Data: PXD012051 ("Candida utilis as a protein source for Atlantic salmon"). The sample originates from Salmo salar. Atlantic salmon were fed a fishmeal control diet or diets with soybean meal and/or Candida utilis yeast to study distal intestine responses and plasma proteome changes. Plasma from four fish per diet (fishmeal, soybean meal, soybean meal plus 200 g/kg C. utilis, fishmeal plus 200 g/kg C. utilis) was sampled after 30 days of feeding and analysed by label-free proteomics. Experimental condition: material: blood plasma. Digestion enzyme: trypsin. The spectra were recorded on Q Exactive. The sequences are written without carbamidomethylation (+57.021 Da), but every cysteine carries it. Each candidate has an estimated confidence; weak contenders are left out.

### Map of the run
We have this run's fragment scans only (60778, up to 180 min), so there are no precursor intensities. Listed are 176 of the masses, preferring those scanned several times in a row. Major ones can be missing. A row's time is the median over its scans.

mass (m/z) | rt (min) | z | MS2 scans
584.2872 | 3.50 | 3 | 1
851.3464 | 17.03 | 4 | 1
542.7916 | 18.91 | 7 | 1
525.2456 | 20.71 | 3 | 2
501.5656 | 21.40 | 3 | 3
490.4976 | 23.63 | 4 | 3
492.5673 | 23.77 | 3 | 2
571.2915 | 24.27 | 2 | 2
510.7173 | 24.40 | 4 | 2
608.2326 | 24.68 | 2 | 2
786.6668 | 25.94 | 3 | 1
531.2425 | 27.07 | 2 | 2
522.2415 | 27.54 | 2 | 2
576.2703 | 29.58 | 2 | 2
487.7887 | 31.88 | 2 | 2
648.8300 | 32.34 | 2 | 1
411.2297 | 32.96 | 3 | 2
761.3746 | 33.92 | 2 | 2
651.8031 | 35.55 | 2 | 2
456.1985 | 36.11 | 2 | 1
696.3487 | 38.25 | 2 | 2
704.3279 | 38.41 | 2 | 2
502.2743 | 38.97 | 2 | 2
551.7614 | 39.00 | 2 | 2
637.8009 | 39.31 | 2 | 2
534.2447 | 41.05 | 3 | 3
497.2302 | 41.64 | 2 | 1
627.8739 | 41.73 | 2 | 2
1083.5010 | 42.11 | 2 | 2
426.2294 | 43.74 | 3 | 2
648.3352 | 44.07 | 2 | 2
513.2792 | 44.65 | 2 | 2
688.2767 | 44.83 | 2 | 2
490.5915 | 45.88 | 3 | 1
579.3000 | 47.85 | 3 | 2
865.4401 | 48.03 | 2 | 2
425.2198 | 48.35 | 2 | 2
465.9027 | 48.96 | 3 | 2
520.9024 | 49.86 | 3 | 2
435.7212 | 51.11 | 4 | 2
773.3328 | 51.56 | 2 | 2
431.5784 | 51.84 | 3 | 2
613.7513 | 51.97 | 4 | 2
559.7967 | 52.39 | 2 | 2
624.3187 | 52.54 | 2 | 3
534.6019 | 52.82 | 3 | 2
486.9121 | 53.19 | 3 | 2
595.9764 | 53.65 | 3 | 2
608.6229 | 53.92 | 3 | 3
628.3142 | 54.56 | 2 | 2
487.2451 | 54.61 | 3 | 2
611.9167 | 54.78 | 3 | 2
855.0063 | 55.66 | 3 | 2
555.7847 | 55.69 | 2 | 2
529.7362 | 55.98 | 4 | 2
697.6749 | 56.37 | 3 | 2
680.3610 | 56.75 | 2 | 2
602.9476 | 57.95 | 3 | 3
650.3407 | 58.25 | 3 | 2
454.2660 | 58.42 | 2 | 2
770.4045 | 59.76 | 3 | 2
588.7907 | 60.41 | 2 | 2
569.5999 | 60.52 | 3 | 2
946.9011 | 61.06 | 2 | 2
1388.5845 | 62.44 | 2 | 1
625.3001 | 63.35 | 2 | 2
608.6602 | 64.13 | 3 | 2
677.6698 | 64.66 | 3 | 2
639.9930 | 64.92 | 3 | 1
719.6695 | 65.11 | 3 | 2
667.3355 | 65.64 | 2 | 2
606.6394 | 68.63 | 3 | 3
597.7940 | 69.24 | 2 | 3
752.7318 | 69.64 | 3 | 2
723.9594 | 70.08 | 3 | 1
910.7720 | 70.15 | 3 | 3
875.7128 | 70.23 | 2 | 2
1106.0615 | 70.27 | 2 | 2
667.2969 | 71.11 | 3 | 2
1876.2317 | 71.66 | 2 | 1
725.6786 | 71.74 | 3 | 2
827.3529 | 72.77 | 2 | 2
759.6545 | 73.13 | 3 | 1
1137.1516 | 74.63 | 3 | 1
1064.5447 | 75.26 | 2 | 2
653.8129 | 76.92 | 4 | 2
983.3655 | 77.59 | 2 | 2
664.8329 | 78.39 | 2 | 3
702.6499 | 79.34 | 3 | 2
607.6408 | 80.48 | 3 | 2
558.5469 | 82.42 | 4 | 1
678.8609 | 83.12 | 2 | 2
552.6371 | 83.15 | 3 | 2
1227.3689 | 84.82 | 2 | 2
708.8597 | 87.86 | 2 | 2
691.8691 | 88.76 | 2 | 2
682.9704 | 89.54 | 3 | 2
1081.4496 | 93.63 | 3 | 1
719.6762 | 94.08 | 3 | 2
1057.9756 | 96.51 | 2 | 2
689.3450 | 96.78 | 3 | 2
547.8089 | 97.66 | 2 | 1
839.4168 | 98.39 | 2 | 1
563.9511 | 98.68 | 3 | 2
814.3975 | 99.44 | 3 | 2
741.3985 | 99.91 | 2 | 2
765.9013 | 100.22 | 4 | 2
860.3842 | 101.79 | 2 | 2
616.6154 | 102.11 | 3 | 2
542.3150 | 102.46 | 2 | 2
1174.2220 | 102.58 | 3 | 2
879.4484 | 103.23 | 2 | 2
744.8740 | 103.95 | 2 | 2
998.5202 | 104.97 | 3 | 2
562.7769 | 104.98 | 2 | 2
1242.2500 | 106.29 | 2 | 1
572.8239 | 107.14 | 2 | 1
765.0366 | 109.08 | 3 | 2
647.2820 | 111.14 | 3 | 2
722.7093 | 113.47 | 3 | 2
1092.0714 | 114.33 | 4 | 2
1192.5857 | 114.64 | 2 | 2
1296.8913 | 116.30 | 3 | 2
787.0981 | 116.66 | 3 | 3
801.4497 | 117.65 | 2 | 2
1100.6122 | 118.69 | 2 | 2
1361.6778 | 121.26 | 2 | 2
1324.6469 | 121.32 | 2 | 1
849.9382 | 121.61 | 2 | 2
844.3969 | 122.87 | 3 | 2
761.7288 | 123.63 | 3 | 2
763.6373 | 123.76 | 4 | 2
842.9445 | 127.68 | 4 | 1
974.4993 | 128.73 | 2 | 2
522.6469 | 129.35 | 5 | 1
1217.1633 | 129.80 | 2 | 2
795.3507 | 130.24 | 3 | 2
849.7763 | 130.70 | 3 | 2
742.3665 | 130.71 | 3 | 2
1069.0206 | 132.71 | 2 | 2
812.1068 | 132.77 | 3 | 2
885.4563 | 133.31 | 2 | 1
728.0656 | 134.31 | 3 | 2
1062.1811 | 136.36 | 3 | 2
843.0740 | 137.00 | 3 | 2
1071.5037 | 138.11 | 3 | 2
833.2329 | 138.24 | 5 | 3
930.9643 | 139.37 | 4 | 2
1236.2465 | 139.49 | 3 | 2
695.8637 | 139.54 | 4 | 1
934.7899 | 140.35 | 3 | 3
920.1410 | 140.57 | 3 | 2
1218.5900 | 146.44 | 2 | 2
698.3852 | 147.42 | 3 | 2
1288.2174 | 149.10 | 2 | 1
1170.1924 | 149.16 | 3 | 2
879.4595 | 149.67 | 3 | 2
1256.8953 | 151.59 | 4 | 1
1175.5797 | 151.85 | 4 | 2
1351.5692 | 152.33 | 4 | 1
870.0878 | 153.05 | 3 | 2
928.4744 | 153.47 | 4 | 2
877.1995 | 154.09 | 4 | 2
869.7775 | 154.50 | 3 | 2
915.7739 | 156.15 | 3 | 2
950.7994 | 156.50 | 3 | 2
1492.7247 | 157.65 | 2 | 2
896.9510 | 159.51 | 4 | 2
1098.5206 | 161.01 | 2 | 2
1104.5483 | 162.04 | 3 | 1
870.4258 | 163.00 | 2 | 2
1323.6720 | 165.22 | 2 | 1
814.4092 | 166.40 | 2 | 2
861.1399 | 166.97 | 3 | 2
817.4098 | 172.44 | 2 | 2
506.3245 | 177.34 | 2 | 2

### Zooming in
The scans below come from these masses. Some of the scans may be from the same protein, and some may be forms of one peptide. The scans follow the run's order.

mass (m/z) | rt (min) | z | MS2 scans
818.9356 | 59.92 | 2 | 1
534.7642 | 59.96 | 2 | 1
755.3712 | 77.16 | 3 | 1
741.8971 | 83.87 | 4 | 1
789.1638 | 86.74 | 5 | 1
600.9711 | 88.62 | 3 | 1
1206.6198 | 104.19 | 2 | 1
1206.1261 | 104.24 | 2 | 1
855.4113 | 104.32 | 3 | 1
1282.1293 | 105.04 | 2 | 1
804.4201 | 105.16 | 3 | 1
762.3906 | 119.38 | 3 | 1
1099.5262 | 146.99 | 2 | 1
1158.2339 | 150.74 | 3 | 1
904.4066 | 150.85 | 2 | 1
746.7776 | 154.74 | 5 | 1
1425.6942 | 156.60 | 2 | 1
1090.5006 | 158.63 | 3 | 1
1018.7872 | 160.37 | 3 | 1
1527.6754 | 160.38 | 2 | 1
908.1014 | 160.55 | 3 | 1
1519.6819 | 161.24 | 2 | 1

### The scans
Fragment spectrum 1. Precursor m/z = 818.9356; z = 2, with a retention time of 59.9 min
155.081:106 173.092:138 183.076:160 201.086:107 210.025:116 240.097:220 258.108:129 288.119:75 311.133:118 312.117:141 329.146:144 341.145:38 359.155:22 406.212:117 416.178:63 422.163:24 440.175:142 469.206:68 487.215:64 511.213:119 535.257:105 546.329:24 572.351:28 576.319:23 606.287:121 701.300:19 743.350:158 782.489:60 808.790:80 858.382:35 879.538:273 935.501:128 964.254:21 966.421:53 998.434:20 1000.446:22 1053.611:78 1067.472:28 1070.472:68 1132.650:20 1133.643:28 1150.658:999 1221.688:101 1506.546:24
Suggested sequence: TGEQAPSSPPLAVQVR
Confidence: 0.90
Peak assignments: 572.35 [y(5)], 782.49 [y(7)], 879.54 [y(8)], 1053.61 [y(10)], 1150.66 [y(11)], 1221.69 [y(12)], 288.12 [b(3)], 416.18 [b(4)], 487.22 [b(5)], 1132.65 [y(11)-H2O], 1133.64 [y(11)-NH3], 469.21 [b(5)-H2O], 240.10 [int(EQ-H2O)], 258.11 [int(EQ)], 311.13 [int(EQA-H2O)], 329.15 [int(EQA)]

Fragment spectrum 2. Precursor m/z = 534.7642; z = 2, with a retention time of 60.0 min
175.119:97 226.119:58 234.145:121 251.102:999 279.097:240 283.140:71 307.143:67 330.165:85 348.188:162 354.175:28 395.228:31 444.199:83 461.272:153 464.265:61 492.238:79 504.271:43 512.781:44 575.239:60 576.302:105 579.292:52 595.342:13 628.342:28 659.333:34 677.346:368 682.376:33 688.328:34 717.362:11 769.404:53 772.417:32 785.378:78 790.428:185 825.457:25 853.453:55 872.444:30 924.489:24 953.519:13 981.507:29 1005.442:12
Suggested sequence: DYITDLNSK
Confidence: 0.99
Peak assignments: 234.15 [y(2)], 348.19 [y(3)], 461.27 [y(4)], 576.30 [y(5)], 677.35 [y(6)], 790.43 [y(7)], 279.10 [b(2)], 659.33 [y(6)-H2O], 772.42 [y(7)-H2O], 251.10 [a(2)], 330.17 [int(ITD)]

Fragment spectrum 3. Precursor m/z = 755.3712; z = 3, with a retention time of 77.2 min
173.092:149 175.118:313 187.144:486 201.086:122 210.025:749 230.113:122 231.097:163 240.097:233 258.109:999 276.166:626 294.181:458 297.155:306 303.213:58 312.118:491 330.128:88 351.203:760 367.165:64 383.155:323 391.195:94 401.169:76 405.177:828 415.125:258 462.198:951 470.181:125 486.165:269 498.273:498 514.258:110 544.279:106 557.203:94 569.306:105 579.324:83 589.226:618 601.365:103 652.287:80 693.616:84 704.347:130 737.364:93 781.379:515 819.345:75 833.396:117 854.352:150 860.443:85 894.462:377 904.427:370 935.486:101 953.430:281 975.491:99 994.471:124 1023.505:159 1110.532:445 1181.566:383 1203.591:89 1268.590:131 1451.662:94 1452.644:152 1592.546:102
Suggested sequence: TQQGVPAQPSSFEAEAELDTR as its M+3 isotope
Confidence: 0.90
Peak assignments: 175.12 [y(1)], 276.17 [y(2)], 391.20 [y(3)], 704.35 [y(6)], 833.40 [y(7)], 904.43 [y(8)], 1451.66 [y(13)], 230.11 [b(2)], 514.26 [b(5)]

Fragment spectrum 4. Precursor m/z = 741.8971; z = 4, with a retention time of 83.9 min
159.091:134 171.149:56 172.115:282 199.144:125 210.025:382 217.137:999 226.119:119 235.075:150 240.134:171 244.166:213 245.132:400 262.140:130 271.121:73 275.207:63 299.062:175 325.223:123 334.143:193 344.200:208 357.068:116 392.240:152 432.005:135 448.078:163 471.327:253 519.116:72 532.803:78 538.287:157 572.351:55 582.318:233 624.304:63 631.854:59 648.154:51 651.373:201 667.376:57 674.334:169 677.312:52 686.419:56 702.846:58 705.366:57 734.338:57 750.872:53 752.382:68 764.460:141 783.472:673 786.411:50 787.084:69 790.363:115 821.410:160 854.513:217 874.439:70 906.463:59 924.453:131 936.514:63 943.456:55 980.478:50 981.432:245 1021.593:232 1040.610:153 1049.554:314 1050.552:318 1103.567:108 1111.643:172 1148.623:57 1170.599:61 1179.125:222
Suggested sequence: MLVVYPQTKAYFSHWASVAPGSAPVKK as its M+2 isotope
Confidence: 0.90
Peak assignments: 275.21 [y(2)], 471.33 [y(4)], 686.42 [y(7)], 783.47 [y(8)], 392.24 [y(8)²⁺], 854.51 [y(9)], 1040.61 [y(11)], 1111.64 [y(12)], 1179.13 [y(22)²⁺], 786.41 [y(22)³⁺], 245.13 [b(2)], 344.20 [b(3)], 1170.60 [y(22)-NH3²⁺], 217.14 [a(2)], 226.12 [int(APG)], 325.22 [int(PVK)], 159.09 [imm(W)]

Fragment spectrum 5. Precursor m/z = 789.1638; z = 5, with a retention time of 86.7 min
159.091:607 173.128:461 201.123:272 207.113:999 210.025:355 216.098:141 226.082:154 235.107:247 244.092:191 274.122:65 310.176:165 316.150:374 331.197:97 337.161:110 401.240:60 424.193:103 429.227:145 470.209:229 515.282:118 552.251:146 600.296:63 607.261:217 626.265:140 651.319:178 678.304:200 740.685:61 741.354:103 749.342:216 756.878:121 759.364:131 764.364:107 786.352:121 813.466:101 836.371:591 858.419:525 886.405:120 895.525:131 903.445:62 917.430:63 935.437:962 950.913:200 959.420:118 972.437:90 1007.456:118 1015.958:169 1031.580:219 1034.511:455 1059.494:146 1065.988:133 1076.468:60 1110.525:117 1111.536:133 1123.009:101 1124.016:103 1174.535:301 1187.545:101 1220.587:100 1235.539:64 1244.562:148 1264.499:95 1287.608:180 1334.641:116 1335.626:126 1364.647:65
Suggested sequence: AYSQAHQVSLNSGYHFCGGSLVNENWVVSAAHCYK as its M+1 isotope
Confidence: 0.75
Not ruled out: anything else [0.25]
Peak assignments: 310.18 [y(2)], 470.21 [y(3)], 607.26 [y(4)], 678.30 [y(5)], 749.34 [y(6)], 836.37 [y(7)], 935.44 [y(8)], 1034.51 [y(9)], 1220.59 [y(10)], 1334.64 [y(11)], 235.11 [b(2)], 786.35 [b(7)], 972.44 [b(9)], 600.30 [b(11)²⁺], 1076.47 [b(20)²⁺], 917.43 [y(8)-H2O], 1124.02 [b(21)-H2O²⁺], 207.11 [a(2)], 173.13 [int(SL-CO)], 201.12 [int(SL)], 216.10 [int(SQ)], 226.08 [int(NE-H2O)], 244.09 [int(NE)], 337.16 [int(QAH)], 424.19 [int(SQAH)], 159.09 [imm(W)]

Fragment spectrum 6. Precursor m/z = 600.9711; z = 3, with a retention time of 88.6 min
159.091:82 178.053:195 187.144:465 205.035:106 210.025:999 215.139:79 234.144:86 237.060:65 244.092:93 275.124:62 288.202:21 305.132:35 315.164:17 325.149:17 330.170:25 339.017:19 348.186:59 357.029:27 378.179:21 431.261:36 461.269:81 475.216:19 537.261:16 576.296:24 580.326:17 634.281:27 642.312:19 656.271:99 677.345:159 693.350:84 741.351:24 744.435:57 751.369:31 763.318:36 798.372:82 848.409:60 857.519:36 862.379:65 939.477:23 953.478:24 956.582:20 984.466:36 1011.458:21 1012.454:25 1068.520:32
Against scan 2, the neutral mass is about 732.38 Da heavier. Shared peaks include that scan's y(2), y(3), y(4), y(5) and y(6). Moved by the same mass: scan 2's b(2) to 1011.46 (b(8) here).
Suggested sequence: TIDQFKDYITDLNSK
Confidence: 0.99
Peak assignments: 234.14 [y(2)], 348.19 [y(3)], 461.27 [y(4)], 576.30 [y(5)], 677.35 [y(6)], 953.48 [y(8)], 1068.52 [y(9)], 215.14 [b(2)], 330.17 [b(3)], 848.41 [b(7)], 1011.46 [b(8)], 187.14 [a(2)], 315.16 [int(LNS)], 1012.45 [b(8) iso1]

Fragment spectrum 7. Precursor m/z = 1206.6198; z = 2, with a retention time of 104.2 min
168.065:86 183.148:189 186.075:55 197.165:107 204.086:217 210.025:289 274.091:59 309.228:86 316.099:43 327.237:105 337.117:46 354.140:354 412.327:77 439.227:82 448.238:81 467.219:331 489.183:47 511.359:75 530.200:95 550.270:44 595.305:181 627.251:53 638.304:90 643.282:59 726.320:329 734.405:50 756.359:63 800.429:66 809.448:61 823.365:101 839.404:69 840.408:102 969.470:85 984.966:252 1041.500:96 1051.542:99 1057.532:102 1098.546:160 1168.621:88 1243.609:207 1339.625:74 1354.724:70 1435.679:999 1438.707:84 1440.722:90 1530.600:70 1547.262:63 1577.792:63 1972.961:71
Suggested sequence: KVVIACEQEWPVHYGGDIIVV as its M+1 isotope
Confidence: 0.90
Peak assignments: 1168.62 [y(11)], 1354.72 [y(12)], 327.24 [b(3)], 511.36 [b(5)], 800.43 [b(7)], 1057.53 [b(9)], 1243.61 [b(10)], 984.97 [b(17)²⁺], 1041.50 [b(18)²⁺], 309.23 [b(3)-H2O]

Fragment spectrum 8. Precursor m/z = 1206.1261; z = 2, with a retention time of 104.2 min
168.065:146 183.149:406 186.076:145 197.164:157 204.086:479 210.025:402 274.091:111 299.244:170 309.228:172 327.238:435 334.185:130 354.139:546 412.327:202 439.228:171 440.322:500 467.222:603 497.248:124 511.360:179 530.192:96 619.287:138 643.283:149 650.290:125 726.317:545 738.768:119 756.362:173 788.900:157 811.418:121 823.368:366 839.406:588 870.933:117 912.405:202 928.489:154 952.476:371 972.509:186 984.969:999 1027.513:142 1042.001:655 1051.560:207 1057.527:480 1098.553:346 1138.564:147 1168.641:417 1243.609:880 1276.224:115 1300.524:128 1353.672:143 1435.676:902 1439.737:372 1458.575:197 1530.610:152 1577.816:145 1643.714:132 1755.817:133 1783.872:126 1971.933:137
Suggested sequence: KVVIACEQEWPVHYGGDIIVV
Confidence: 0.99
Peak assignments: 972.51 [y(9)], 1168.64 [y(11)], 870.93 [y(15)²⁺], 1971.93 [y(17)], 327.24 [b(3)], 440.32 [b(4)], 511.36 [b(5)], 928.49 [b(8)], 1057.53 [b(9)], 1243.61 [b(10)], 1439.74 [b(12)], 788.90 [b(13)²⁺], 984.97 [b(17)²⁺], 309.23 [b(3)-H2O], 1138.56 [b(20)-H2O²⁺], 299.24 [a(3)], 412.33 [a(4)], 334.19 [int(PVH)], 497.25 [int(PVHY)]

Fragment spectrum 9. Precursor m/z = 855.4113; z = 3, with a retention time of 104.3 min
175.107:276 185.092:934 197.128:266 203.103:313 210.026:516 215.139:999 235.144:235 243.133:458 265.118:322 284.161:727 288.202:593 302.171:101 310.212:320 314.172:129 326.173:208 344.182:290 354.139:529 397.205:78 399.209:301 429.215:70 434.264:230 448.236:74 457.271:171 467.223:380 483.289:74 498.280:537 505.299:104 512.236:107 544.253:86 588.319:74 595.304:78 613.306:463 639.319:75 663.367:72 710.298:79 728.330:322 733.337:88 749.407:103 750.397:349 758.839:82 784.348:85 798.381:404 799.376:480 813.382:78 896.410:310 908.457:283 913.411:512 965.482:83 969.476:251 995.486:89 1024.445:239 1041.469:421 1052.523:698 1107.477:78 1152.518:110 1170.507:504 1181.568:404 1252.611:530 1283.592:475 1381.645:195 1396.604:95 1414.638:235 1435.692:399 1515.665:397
Suggested sequence: TTVYTLELQTMLEQNAN(+0.98)DVSHR
Confidence: 0.95
Peak assignments: 399.21 [y(3)], 498.28 [y(4)], 613.31 [y(5)], 728.33 [y(6)], 799.38 [y(7)], 913.41 [y(8)], 1041.47 [y(9)], 1170.51 [y(10)], 1283.59 [y(11)], 1414.64 [y(12)], 1515.67 [y(13)], 1181.57 [y(20)²⁺], 203.10 [b(2)], 302.17 [b(3)], 1024.45 [y(9)-NH3], 512.24 [y(9)-H2O²⁺], 185.09 [b(2)-H2O], 284.16 [b(3)-H2O], 175.11 [a(2)], 197.13 [int(TL-H2O)], 215.14 [int(TL)], 243.13 [int(LE)], 265.12 [int(YT)], 326.17 [int(TLE-H2O)], 344.18 [int(TLE)]

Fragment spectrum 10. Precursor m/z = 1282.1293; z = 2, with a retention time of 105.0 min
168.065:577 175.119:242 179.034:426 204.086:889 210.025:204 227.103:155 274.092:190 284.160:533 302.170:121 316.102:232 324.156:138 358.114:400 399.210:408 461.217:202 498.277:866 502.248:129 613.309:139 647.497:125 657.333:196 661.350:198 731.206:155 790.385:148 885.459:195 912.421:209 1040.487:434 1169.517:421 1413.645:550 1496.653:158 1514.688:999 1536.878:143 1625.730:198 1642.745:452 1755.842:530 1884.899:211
Compared with scan 9, the neutral mass is about 0.97 Da lighter. The peaks in common include scan 9's b(3), y(3), y(4) and y(5). Moved by the same mass: scan 9's y(8) to 912.42, y(9) to 1040.49, y(10) to 1169.52, y(12) to 1413.65, y(13) to 1514.69.
Suggested sequence: TTVYTLELQTMLEQNANDVSHR
Confidence: 0.99
Peak assignments: 175.12 [y(1)], 399.21 [y(3)], 498.28 [y(4)], 613.31 [y(5)], 912.42 [y(8)], 1040.49 [y(9)], 1169.52 [y(10)], 1413.65 [y(12)], 1514.69 [y(13)], 1642.75 [y(14)], 1755.84 [y(15)], 1884.90 [y(16)], 302.17 [b(3)], 1625.73 [y(14)-NH3], 284.16 [b(3)-H2O], 661.35 [b(6)-H2O], 790.39 [b(7)-H2O]

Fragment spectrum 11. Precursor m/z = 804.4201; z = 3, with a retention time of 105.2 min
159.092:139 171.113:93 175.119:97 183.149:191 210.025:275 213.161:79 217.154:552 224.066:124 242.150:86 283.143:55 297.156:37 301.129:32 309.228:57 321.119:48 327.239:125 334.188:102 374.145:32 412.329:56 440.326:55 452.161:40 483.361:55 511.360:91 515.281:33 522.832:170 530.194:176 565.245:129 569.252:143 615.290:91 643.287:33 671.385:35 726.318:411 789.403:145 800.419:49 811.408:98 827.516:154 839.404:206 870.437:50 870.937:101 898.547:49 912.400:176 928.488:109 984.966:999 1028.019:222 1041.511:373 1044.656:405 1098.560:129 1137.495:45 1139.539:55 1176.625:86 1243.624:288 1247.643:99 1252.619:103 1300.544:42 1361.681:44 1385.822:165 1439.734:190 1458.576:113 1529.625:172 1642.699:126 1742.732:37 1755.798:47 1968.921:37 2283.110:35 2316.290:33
The same neutral mass as scan 8, at another charge. Recurring here: scan 8's b(3), b(4), b(5), b(8), b(10), b(12), b(17)²⁺ and y(15)²⁺.
Suggested sequence: KVVIACEQEWPVHYGGDIIVV
Confidence: 0.99
Peak assignments: 217.15 [y(2)], 870.94 [y(15)²⁺], 2283.11 [y(20)], 327.24 [b(3)], 440.33 [b(4)], 511.36 [b(5)], 671.39 [b(6)], 800.42 [b(7)], 928.49 [b(8)], 1243.62 [b(10)], 1439.73 [b(12)], 870.44 [b(14)²⁺], 1968.92 [b(17)], 984.97 [b(17)²⁺], 1041.51 [b(18)²⁺], 309.23 [b(3)-H2O], 412.33 [a(4)], 483.36 [a(5)], 334.19 [int(PVH)], 159.09 [imm(W)]

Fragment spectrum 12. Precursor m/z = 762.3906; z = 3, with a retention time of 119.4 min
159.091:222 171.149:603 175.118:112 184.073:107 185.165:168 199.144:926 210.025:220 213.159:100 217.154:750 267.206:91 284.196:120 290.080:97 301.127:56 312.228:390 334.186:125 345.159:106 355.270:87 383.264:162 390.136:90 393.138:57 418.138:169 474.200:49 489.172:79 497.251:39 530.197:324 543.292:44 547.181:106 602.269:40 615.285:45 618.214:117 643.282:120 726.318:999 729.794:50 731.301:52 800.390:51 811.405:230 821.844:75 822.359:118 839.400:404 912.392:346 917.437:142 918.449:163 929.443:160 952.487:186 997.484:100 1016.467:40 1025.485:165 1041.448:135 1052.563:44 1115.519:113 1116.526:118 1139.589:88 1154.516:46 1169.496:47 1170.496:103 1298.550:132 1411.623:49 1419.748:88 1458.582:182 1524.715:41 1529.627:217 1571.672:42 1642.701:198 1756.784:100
Suggested sequence: VVIACEQEWPVHYGGDIIVV as its M+2 isotope
Confidence: 0.90
Peak assignments: 217.15 [y(2)], 199.14 [b(2)], 312.23 [b(3)], 383.26 [b(4)], 543.29 [b(5)], 800.39 [b(7)], 929.44 [b(8)], 1115.52 [b(9)], 1025.49 [b(18)-NH3²⁺], 171.15 [a(2)], 355.27 [a(4)], 284.20 [int(VIA)], 334.19 [int(PVH)], 345.16 [int(IAC)], 393.14 [int(YGGD)], 418.14 [int(CEQ)], 474.20 [int(IACE)], 489.17 [int(ACEQ)], 497.25 [int(PVHY)], 547.18 [int(CEQE)], 159.09 [imm(W)], 1116.53 [b(9) iso1]

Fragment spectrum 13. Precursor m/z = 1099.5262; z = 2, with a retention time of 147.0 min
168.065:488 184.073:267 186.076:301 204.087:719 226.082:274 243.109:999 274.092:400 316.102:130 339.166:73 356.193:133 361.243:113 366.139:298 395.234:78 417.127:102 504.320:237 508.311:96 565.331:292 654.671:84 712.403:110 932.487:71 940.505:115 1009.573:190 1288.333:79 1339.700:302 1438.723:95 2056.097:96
Suggested sequence: NQIDECVGNLDDLFGFLTK
Confidence: 0.90
Peak assignments: 361.24 [y(3)], 508.31 [y(4)], 565.33 [y(5)], 712.40 [y(6)], 940.51 [y(8)], 1339.70 [y(12)], 243.11 [b(2)], 356.19 [b(3)], 226.08 [b(2)-NH3], 339.17 [b(3)-NH3]

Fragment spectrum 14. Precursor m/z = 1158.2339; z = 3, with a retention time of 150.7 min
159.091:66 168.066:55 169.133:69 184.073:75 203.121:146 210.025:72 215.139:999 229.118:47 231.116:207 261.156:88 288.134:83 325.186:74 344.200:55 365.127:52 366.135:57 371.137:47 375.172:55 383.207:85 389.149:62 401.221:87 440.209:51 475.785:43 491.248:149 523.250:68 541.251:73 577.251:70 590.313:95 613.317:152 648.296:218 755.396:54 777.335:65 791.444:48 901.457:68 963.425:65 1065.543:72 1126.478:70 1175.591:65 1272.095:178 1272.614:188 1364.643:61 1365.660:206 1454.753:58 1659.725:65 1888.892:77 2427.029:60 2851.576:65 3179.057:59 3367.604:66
Suggested sequence: VMLTWLWPVQDTITKYELQYWEANSDNK as its M+1 isotope
Confidence: 0.70
Not ruled out: VMLTWLWPVQ(+0.98)DTITKYELQYWEANSDNK [0.20]
Peak assignments, assuming the first: 261.16 [y(2)], 577.25 [y(5)], 648.30 [y(6)], 777.34 [y(7)], 963.43 [y(8)], 1126.48 [y(9)], 1659.73 [y(13)], 1888.89 [y(15)], 1364.64 [y(22)²⁺], 231.12 [b(2)], 344.20 [b(3)], 613.32 [b(5)-H2O], 203.12 [a(2)], 325.19 [int(PVQ)], 383.21 [int(WPV)], 401.22 [int(LTW)], 159.09 [imm(W)]

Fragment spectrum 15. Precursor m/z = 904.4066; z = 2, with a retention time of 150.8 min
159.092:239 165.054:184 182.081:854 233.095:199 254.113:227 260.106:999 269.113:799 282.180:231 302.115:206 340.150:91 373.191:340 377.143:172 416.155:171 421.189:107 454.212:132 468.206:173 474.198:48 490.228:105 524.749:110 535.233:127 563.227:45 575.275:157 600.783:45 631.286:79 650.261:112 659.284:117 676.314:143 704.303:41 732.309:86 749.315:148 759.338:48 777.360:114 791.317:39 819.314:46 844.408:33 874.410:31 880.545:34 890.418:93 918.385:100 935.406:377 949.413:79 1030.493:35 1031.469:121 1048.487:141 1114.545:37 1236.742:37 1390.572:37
Suggested sequence: VCIFNDWLTSTMASY
Confidence: 0.99
Peak assignments: 182.08 [y(1)], 269.11 [y(2)], 340.15 [y(3)], 260.11 [b(2)], 373.19 [b(3)], 935.41 [b(7)], 1048.49 [b(8)], 918.39 [b(7)-NH3], 1031.47 [b(8)-NH3], 233.10 [int(TM)], 302.12 [int(DW)], 377.14 [int(FND)], 416.16 [int(NDW)], 421.19 [int(CIF)], 490.23 [int(IFND)], 535.23 [int(CIFN)], 563.23 [int(FNDW)], 159.09 [imm(W)]

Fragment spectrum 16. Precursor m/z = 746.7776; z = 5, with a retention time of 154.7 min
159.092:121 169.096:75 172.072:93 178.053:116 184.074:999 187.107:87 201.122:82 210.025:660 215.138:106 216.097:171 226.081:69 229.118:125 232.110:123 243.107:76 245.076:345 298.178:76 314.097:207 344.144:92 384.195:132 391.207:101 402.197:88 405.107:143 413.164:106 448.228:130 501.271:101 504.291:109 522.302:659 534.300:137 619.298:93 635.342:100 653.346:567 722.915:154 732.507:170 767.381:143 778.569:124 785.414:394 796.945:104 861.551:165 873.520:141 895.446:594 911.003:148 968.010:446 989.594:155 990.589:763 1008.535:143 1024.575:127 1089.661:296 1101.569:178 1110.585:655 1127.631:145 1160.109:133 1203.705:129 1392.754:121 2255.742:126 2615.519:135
Suggested sequence: HGITIMNQIDECVGNLDDLFGFLTKLSELHATK
Confidence: 0.90
Peak assignments: 785.41 [y(7)], 1127.63 [y(10)], 722.92 [y(13)²⁺], 968.01 [y(17)²⁺], 1024.58 [y(18)²⁺], 522.30 [b(5)], 653.35 [b(6)], 767.38 [b(7)], 384.20 [b(7)²⁺], 895.45 [b(8)], 448.23 [b(8)²⁺], 1008.54 [b(9)], 1101.57 [y(20)-NH3²⁺], 391.21 [b(4)-H2O], 504.29 [b(5)-H2O], 635.34 [b(6)-H2O], 344.14 [int(LDD)], 405.11 [int(DEC)]

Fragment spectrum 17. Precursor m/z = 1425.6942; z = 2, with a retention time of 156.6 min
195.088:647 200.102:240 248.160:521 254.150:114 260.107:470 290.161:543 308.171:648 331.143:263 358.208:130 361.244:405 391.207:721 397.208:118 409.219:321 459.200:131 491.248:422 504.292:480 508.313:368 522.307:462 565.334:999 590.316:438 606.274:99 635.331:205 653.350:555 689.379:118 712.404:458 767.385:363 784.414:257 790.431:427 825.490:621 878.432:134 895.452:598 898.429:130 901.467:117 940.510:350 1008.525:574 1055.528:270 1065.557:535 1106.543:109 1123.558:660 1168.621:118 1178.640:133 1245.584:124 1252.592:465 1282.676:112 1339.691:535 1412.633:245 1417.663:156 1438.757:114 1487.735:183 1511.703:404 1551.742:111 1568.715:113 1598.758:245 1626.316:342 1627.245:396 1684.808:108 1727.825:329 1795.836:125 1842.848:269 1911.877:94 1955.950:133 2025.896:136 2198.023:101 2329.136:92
Compared with scan 13, the neutral mass is about 652.34 Da heavier. Recurring here: that scan's y(3), y(4), y(5), y(6), y(8) and y(12). Shifted by that mass: that scan's b(2) to 895.45 (b(8) here), b(3) to 1008.53 (b(9) here).
Suggested sequence: HGITIMNQIDECVGNLDDLFGFLTK
Confidence: 0.99
Peak assignments: 248.16 [y(2)], 361.24 [y(3)], 508.31 [y(4)], 565.33 [y(5)], 712.40 [y(6)], 825.49 [y(7)], 940.51 [y(8)], 1055.53 [y(9)], 1168.62 [y(10)], 1282.68 [y(11)], 1339.69 [y(12)], 1438.76 [y(13)], 1598.76 [y(14)], 1727.83 [y(15)], 1842.85 [y(16)], 1955.95 [y(17)], 2198.02 [y(19)], 195.09 [b(2)], 308.17 [b(3)], 409.22 [b(4)], 522.31 [b(5)], 653.35 [b(6)], 767.39 [b(7)], 895.45 [b(8)], 1008.53 [b(9)], 1123.56 [b(10)], 1252.59 [b(11)], 1412.63 [b(12)], 1511.70 [b(13)], 1568.72 [b(14)], 1795.84 [b(16)], 898.43 [b(16)²⁺], 2025.90 [b(18)], 1245.58 [b(22)²⁺], 290.16 [b(3)-H2O], 391.21 [b(4)-H2O], 504.29 [b(5)-H2O], 635.33 [b(6)-H2O], 878.43 [b(8)-NH3], 1106.54 [b(10)-NH3], 260.11 [int(CV)]

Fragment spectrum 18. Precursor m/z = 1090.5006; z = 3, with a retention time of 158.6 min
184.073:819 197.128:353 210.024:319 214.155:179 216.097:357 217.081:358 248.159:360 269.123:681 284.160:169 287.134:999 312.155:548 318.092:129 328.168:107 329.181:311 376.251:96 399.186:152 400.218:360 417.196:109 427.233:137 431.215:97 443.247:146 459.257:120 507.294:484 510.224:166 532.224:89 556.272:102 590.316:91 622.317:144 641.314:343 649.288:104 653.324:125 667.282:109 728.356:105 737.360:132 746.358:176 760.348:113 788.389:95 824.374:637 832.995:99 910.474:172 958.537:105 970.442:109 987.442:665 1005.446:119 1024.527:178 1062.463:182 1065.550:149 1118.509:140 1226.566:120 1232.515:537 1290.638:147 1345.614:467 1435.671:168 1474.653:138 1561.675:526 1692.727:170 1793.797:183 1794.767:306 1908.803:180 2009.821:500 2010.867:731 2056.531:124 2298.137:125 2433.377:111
Suggested sequence: ASQLSSELDTLITDTMSELNMYSDDMKTK as its M+2 isotope
Confidence: 0.99
Peak assignments: 248.16 [y(2)], 376.25 [y(3)], 507.29 [y(4)], 622.32 [y(5)], 737.36 [y(6)], 824.37 [y(7)], 987.44 [y(8)], 1232.52 [y(10)], 1345.61 [y(11)], 1474.65 [y(12)], 1561.68 [y(13)], 1692.73 [y(14)], 1793.80 [y(15)], 1908.80 [y(16)], 2009.82 [y(17)], 1005.45 [y(17)²⁺], 1118.51 [y(19)²⁺], 1226.57 [y(21)²⁺], 287.13 [b(3)], 400.22 [b(4)], 269.12 [b(3)-H2O], 556.27 [b(6)-H2O], 216.10 [int(SQ)], 217.08 [int(SE)], 318.09 [int(SDD)], 329.18 [int(SQL)], 417.20 [int(LSSE)], 431.22 [int(ITDT)], 443.25 [int(LDTL)]

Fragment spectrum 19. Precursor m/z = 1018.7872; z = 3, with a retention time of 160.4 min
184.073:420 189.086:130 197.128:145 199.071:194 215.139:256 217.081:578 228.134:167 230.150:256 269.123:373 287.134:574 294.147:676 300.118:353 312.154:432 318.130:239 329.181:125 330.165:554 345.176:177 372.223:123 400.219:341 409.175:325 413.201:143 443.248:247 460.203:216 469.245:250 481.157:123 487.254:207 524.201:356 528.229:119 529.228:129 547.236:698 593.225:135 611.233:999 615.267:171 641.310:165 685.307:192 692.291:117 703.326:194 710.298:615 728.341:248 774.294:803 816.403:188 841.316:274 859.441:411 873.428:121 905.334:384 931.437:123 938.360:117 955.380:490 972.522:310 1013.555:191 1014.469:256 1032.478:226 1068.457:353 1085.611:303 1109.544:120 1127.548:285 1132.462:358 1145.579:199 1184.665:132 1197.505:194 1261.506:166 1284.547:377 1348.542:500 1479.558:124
Suggested sequence: ASQLSSELDTLITDTMSELNMYSDDM(+15.99)K
Confidence: 0.99
Peak assignments: 294.15 [y(2)], 409.18 [y(3)], 524.20 [y(4)], 611.23 [y(5)], 774.29 [y(6)], 905.33 [y(7)], 1132.46 [y(9)], 1261.51 [y(10)], 1348.54 [y(11)], 1479.56 [y(12)], 955.38 [y(16)²⁺], 1284.55 [y(22)²⁺], 287.13 [b(3)], 400.22 [b(4)], 487.25 [b(5)], 703.33 [b(7)], 816.40 [b(8)], 931.44 [b(9)], 1032.48 [b(10)], 1145.58 [b(11)], 230.15 [y(2)-CH4SO], 345.18 [y(3)-CH4SO], 460.20 [y(4)-CH4SO], 547.24 [y(5)-CH4SO], 593.23 [y(5)-H2O], 710.30 [y(6)-CH4SO], 1068.46 [y(9)-CH4SO], 1197.51 [y(10)-CH4SO], 269.12 [b(3)-H2O], 469.25 [b(5)-H2O], 685.31 [b(7)-H2O], 1014.47 [b(10)-H2O], 1127.55 [b(11)-H2O], 372.22 [a(4)], 189.09 [int(SE-CO)], 197.13 [int(TL-H2O)], 199.07 [int(SE-H2O)], 215.14 [int(TL)], 217.08 [int(SE)], 228.13 [int(LN)], 300.12 [int(TDT-H2O)], 312.15 [int(SEL-H2O)], 318.13 [int(TDT)], 329.18 [int(SQL)], 330.17 [int(SEL)], 443.25 [int(LDTL)], 481.16 [int(YSDD)]

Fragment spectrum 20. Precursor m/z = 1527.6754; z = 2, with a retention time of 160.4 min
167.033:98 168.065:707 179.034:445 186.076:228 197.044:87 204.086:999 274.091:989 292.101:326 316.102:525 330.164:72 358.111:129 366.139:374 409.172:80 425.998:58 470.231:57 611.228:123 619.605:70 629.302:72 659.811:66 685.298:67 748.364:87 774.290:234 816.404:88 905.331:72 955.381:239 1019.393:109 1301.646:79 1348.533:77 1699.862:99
Same neutral mass as scan 19, at another charge and at about the same time. The peaks in common include scan 19's b(8), y(3), y(5), y(6), y(7), y(11) and y(16)²⁺.
Suggested sequence: ASQLSSELDTLITDTMSELNMYSDDM(+15.99)K
Confidence: 0.90
Peak assignments: 409.17 [y(3)], 611.23 [y(5)], 774.29 [y(6)], 905.33 [y(7)], 1348.53 [y(11)], 955.38 [y(16)²⁺], 816.40 [b(8)]

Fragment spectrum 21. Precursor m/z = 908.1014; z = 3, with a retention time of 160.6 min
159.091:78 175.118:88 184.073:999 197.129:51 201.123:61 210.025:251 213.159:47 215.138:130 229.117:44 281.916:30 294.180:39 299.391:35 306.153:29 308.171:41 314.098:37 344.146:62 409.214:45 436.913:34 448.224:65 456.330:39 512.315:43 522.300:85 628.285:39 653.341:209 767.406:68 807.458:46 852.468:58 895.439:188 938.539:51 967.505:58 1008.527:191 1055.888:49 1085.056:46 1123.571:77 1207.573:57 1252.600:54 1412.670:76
Against scan 17, this peptide measures about 128.09 Da lighter. Shared peaks include scan 17's b(3), b(4), b(5), b(6), b(8), b(9), b(10) and b(11).
Suggested sequence: HGITIMNQIDECVGNLDDLFGFLT
Confidence: 0.90
Peak assignments: 308.17 [b(3)], 409.21 [b(4)], 522.30 [b(5)], 653.34 [b(6)], 895.44 [b(8)], 448.22 [b(8)²⁺], 1008.53 [b(9)], 1123.57 [b(10)], 1252.60 [b(11)], 215.14 [y(2)-H2O], 344.15 [int(LDD)]

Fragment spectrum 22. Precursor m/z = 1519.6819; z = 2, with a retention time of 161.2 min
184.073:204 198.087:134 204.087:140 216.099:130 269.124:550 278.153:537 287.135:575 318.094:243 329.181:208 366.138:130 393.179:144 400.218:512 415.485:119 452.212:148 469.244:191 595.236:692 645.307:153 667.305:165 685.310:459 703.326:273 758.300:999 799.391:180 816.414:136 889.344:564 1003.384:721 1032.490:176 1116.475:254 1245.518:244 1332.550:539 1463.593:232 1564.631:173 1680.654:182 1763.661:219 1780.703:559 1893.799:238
Relative to scan 20, this peptide measures about 15.99 Da lighter. Recurring here: that scan's b(8). Shifted by that mass: scan 20's y(3) to 393.18, y(5) to 595.24, y(6) to 758.30, y(7) to 889.34, y(11) to 1332.55.
Suggested sequence: ASQLSSELDTLITDTMSELNMYSDDMK
Confidence: 0.99
Peak assignments: 278.15 [y(2)], 393.18 [y(3)], 595.24 [y(5)], 758.30 [y(6)], 889.34 [y(7)], 1003.38 [y(8)], 1116.48 [y(9)], 1245.52 [y(10)], 1332.55 [y(11)], 1463.59 [y(12)], 1564.63 [y(13)], 1780.70 [y(15)], 1893.80 [y(16)], 287.14 [b(3)], 400.22 [b(4)], 703.33 [b(7)], 816.41 [b(8)], 1032.49 [b(10)], 1763.66 [y(15)-NH3], 269.12 [b(3)-H2O], 469.24 [b(5)-H2O], 685.31 [b(7)-H2O], 799.39 [b(8)-NH3], 198.09 [int(SQ-H2O)], 216.10 [int(SQ)], 318.09 [int(SDD)], 329.18 [int(SQL)]

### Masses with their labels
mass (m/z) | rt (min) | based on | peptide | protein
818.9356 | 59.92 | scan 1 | TGEQAPSSPPLAVQVR | Receptor-type tyrosine-protein phosphatase F (A0ABM3CV27)
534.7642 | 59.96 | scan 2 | DYITDLNSK | apoea
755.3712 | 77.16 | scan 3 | TQQGVPAQPSSFEAEAELDTR as its M+3 isotope | Receptor-type tyrosine-protein phosphatase F (A0ABM3CV27)
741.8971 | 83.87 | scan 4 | MLVVYPQTKAYFSHWASVAPGSAPVKK as its M+2 isotope | Alpha-globin (Q91990)
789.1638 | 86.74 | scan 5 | AYSQAHQVSLNSGYHFCGGSLVNENWVVSAAHCYK as its M+1 isotope (uncertain) | a variant or close relative of Trypsin-2 (P35032), if the peptide is right
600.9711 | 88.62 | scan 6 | TIDQFKDYITDLNSK | apoea
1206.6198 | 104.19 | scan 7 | KVVIACEQEWPVHYGGDIIVV as its M+1 isotope | Ribonuclease-like 3 (A0A1S3RS25)
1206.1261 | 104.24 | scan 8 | KVVIACEQEWPVHYGGDIIVV | Ribonuclease-like 3 (A0A1S3RS25)
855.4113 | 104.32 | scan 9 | TTVYTLELQTMLEQNAN(+0.98)DVSHR | apoea
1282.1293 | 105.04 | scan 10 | TTVYTLELQTMLEQNANDVSHR | apoea
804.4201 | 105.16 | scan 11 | KVVIACEQEWPVHYGGDIIVV | Ribonuclease-like 3 (A0A1S3RS25)
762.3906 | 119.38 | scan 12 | VVIACEQEWPVHYGGDIIVV as its M+2 isotope | Ribonuclease-like 3 (A0A1S3RS25)
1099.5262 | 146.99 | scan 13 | NQIDECVGNLDDLFGFLTK | Alpha-globin (Q91990)
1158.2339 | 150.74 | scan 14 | VMLTWLWPVQDTITKYELQYWEANSDNK as its M+1 isotope (uncertain) | Receptor-type tyrosine-protein phosphatase F (A0ABM3CV27)
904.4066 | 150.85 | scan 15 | VCIFNDWLTSTMASY | a variant or close relative of Trypsin-2 (P35032)
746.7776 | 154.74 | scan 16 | HGITIMNQIDECVGNLDDLFGFLTKLSELHATK | Alpha-globin (Q91990)
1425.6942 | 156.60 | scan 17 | HGITIMNQIDECVGNLDDLFGFLTK | Alpha-globin (Q91990)
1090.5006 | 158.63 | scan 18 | ASQLSSELDTLITDTMSELNMYSDDMKTK as its M+2 isotope | apoea
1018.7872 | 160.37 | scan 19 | ASQLSSELDTLITDTMSELNMYSDDM(+15.99)K | apoea
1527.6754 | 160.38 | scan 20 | ASQLSSELDTLITDTMSELNMYSDDM(+15.99)K | apoea
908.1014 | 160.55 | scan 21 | HGITIMNQIDECVGNLDDLFGFLT | Alpha-globin (Q91990)
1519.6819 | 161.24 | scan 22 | ASQLSSELDTLITDTMSELNMYSDDMK | apoea

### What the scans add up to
- Scans 1, 3 and 14: 3 peptides of Receptor-type tyrosine-protein phosphatase F (LOC106569653, A0ABM3CV27). These scans cover residues 418-433 and 517-565 of its 1920 residues.
- Scans 2, 6, 9, 10, 18, 19, 20 and 22: 5 peptides of Apolipoprotein Ea (apoea, A0A1S3M355). These scans cover residues 34-48, 58-86 and 120-141 of its 270 residues.
- Scans 4, 13, 16, 17 and 21: 5 peptides of Alpha-globin (Q91990). These scans cover residues 33-92 of its 119 residues.
- Scans 7, 8, 11 and 12: 2 peptides of Ribonuclease-like 3 (LOC106604501, A0A1S3RS25). These scans cover residues 127-147 of its 147 residues.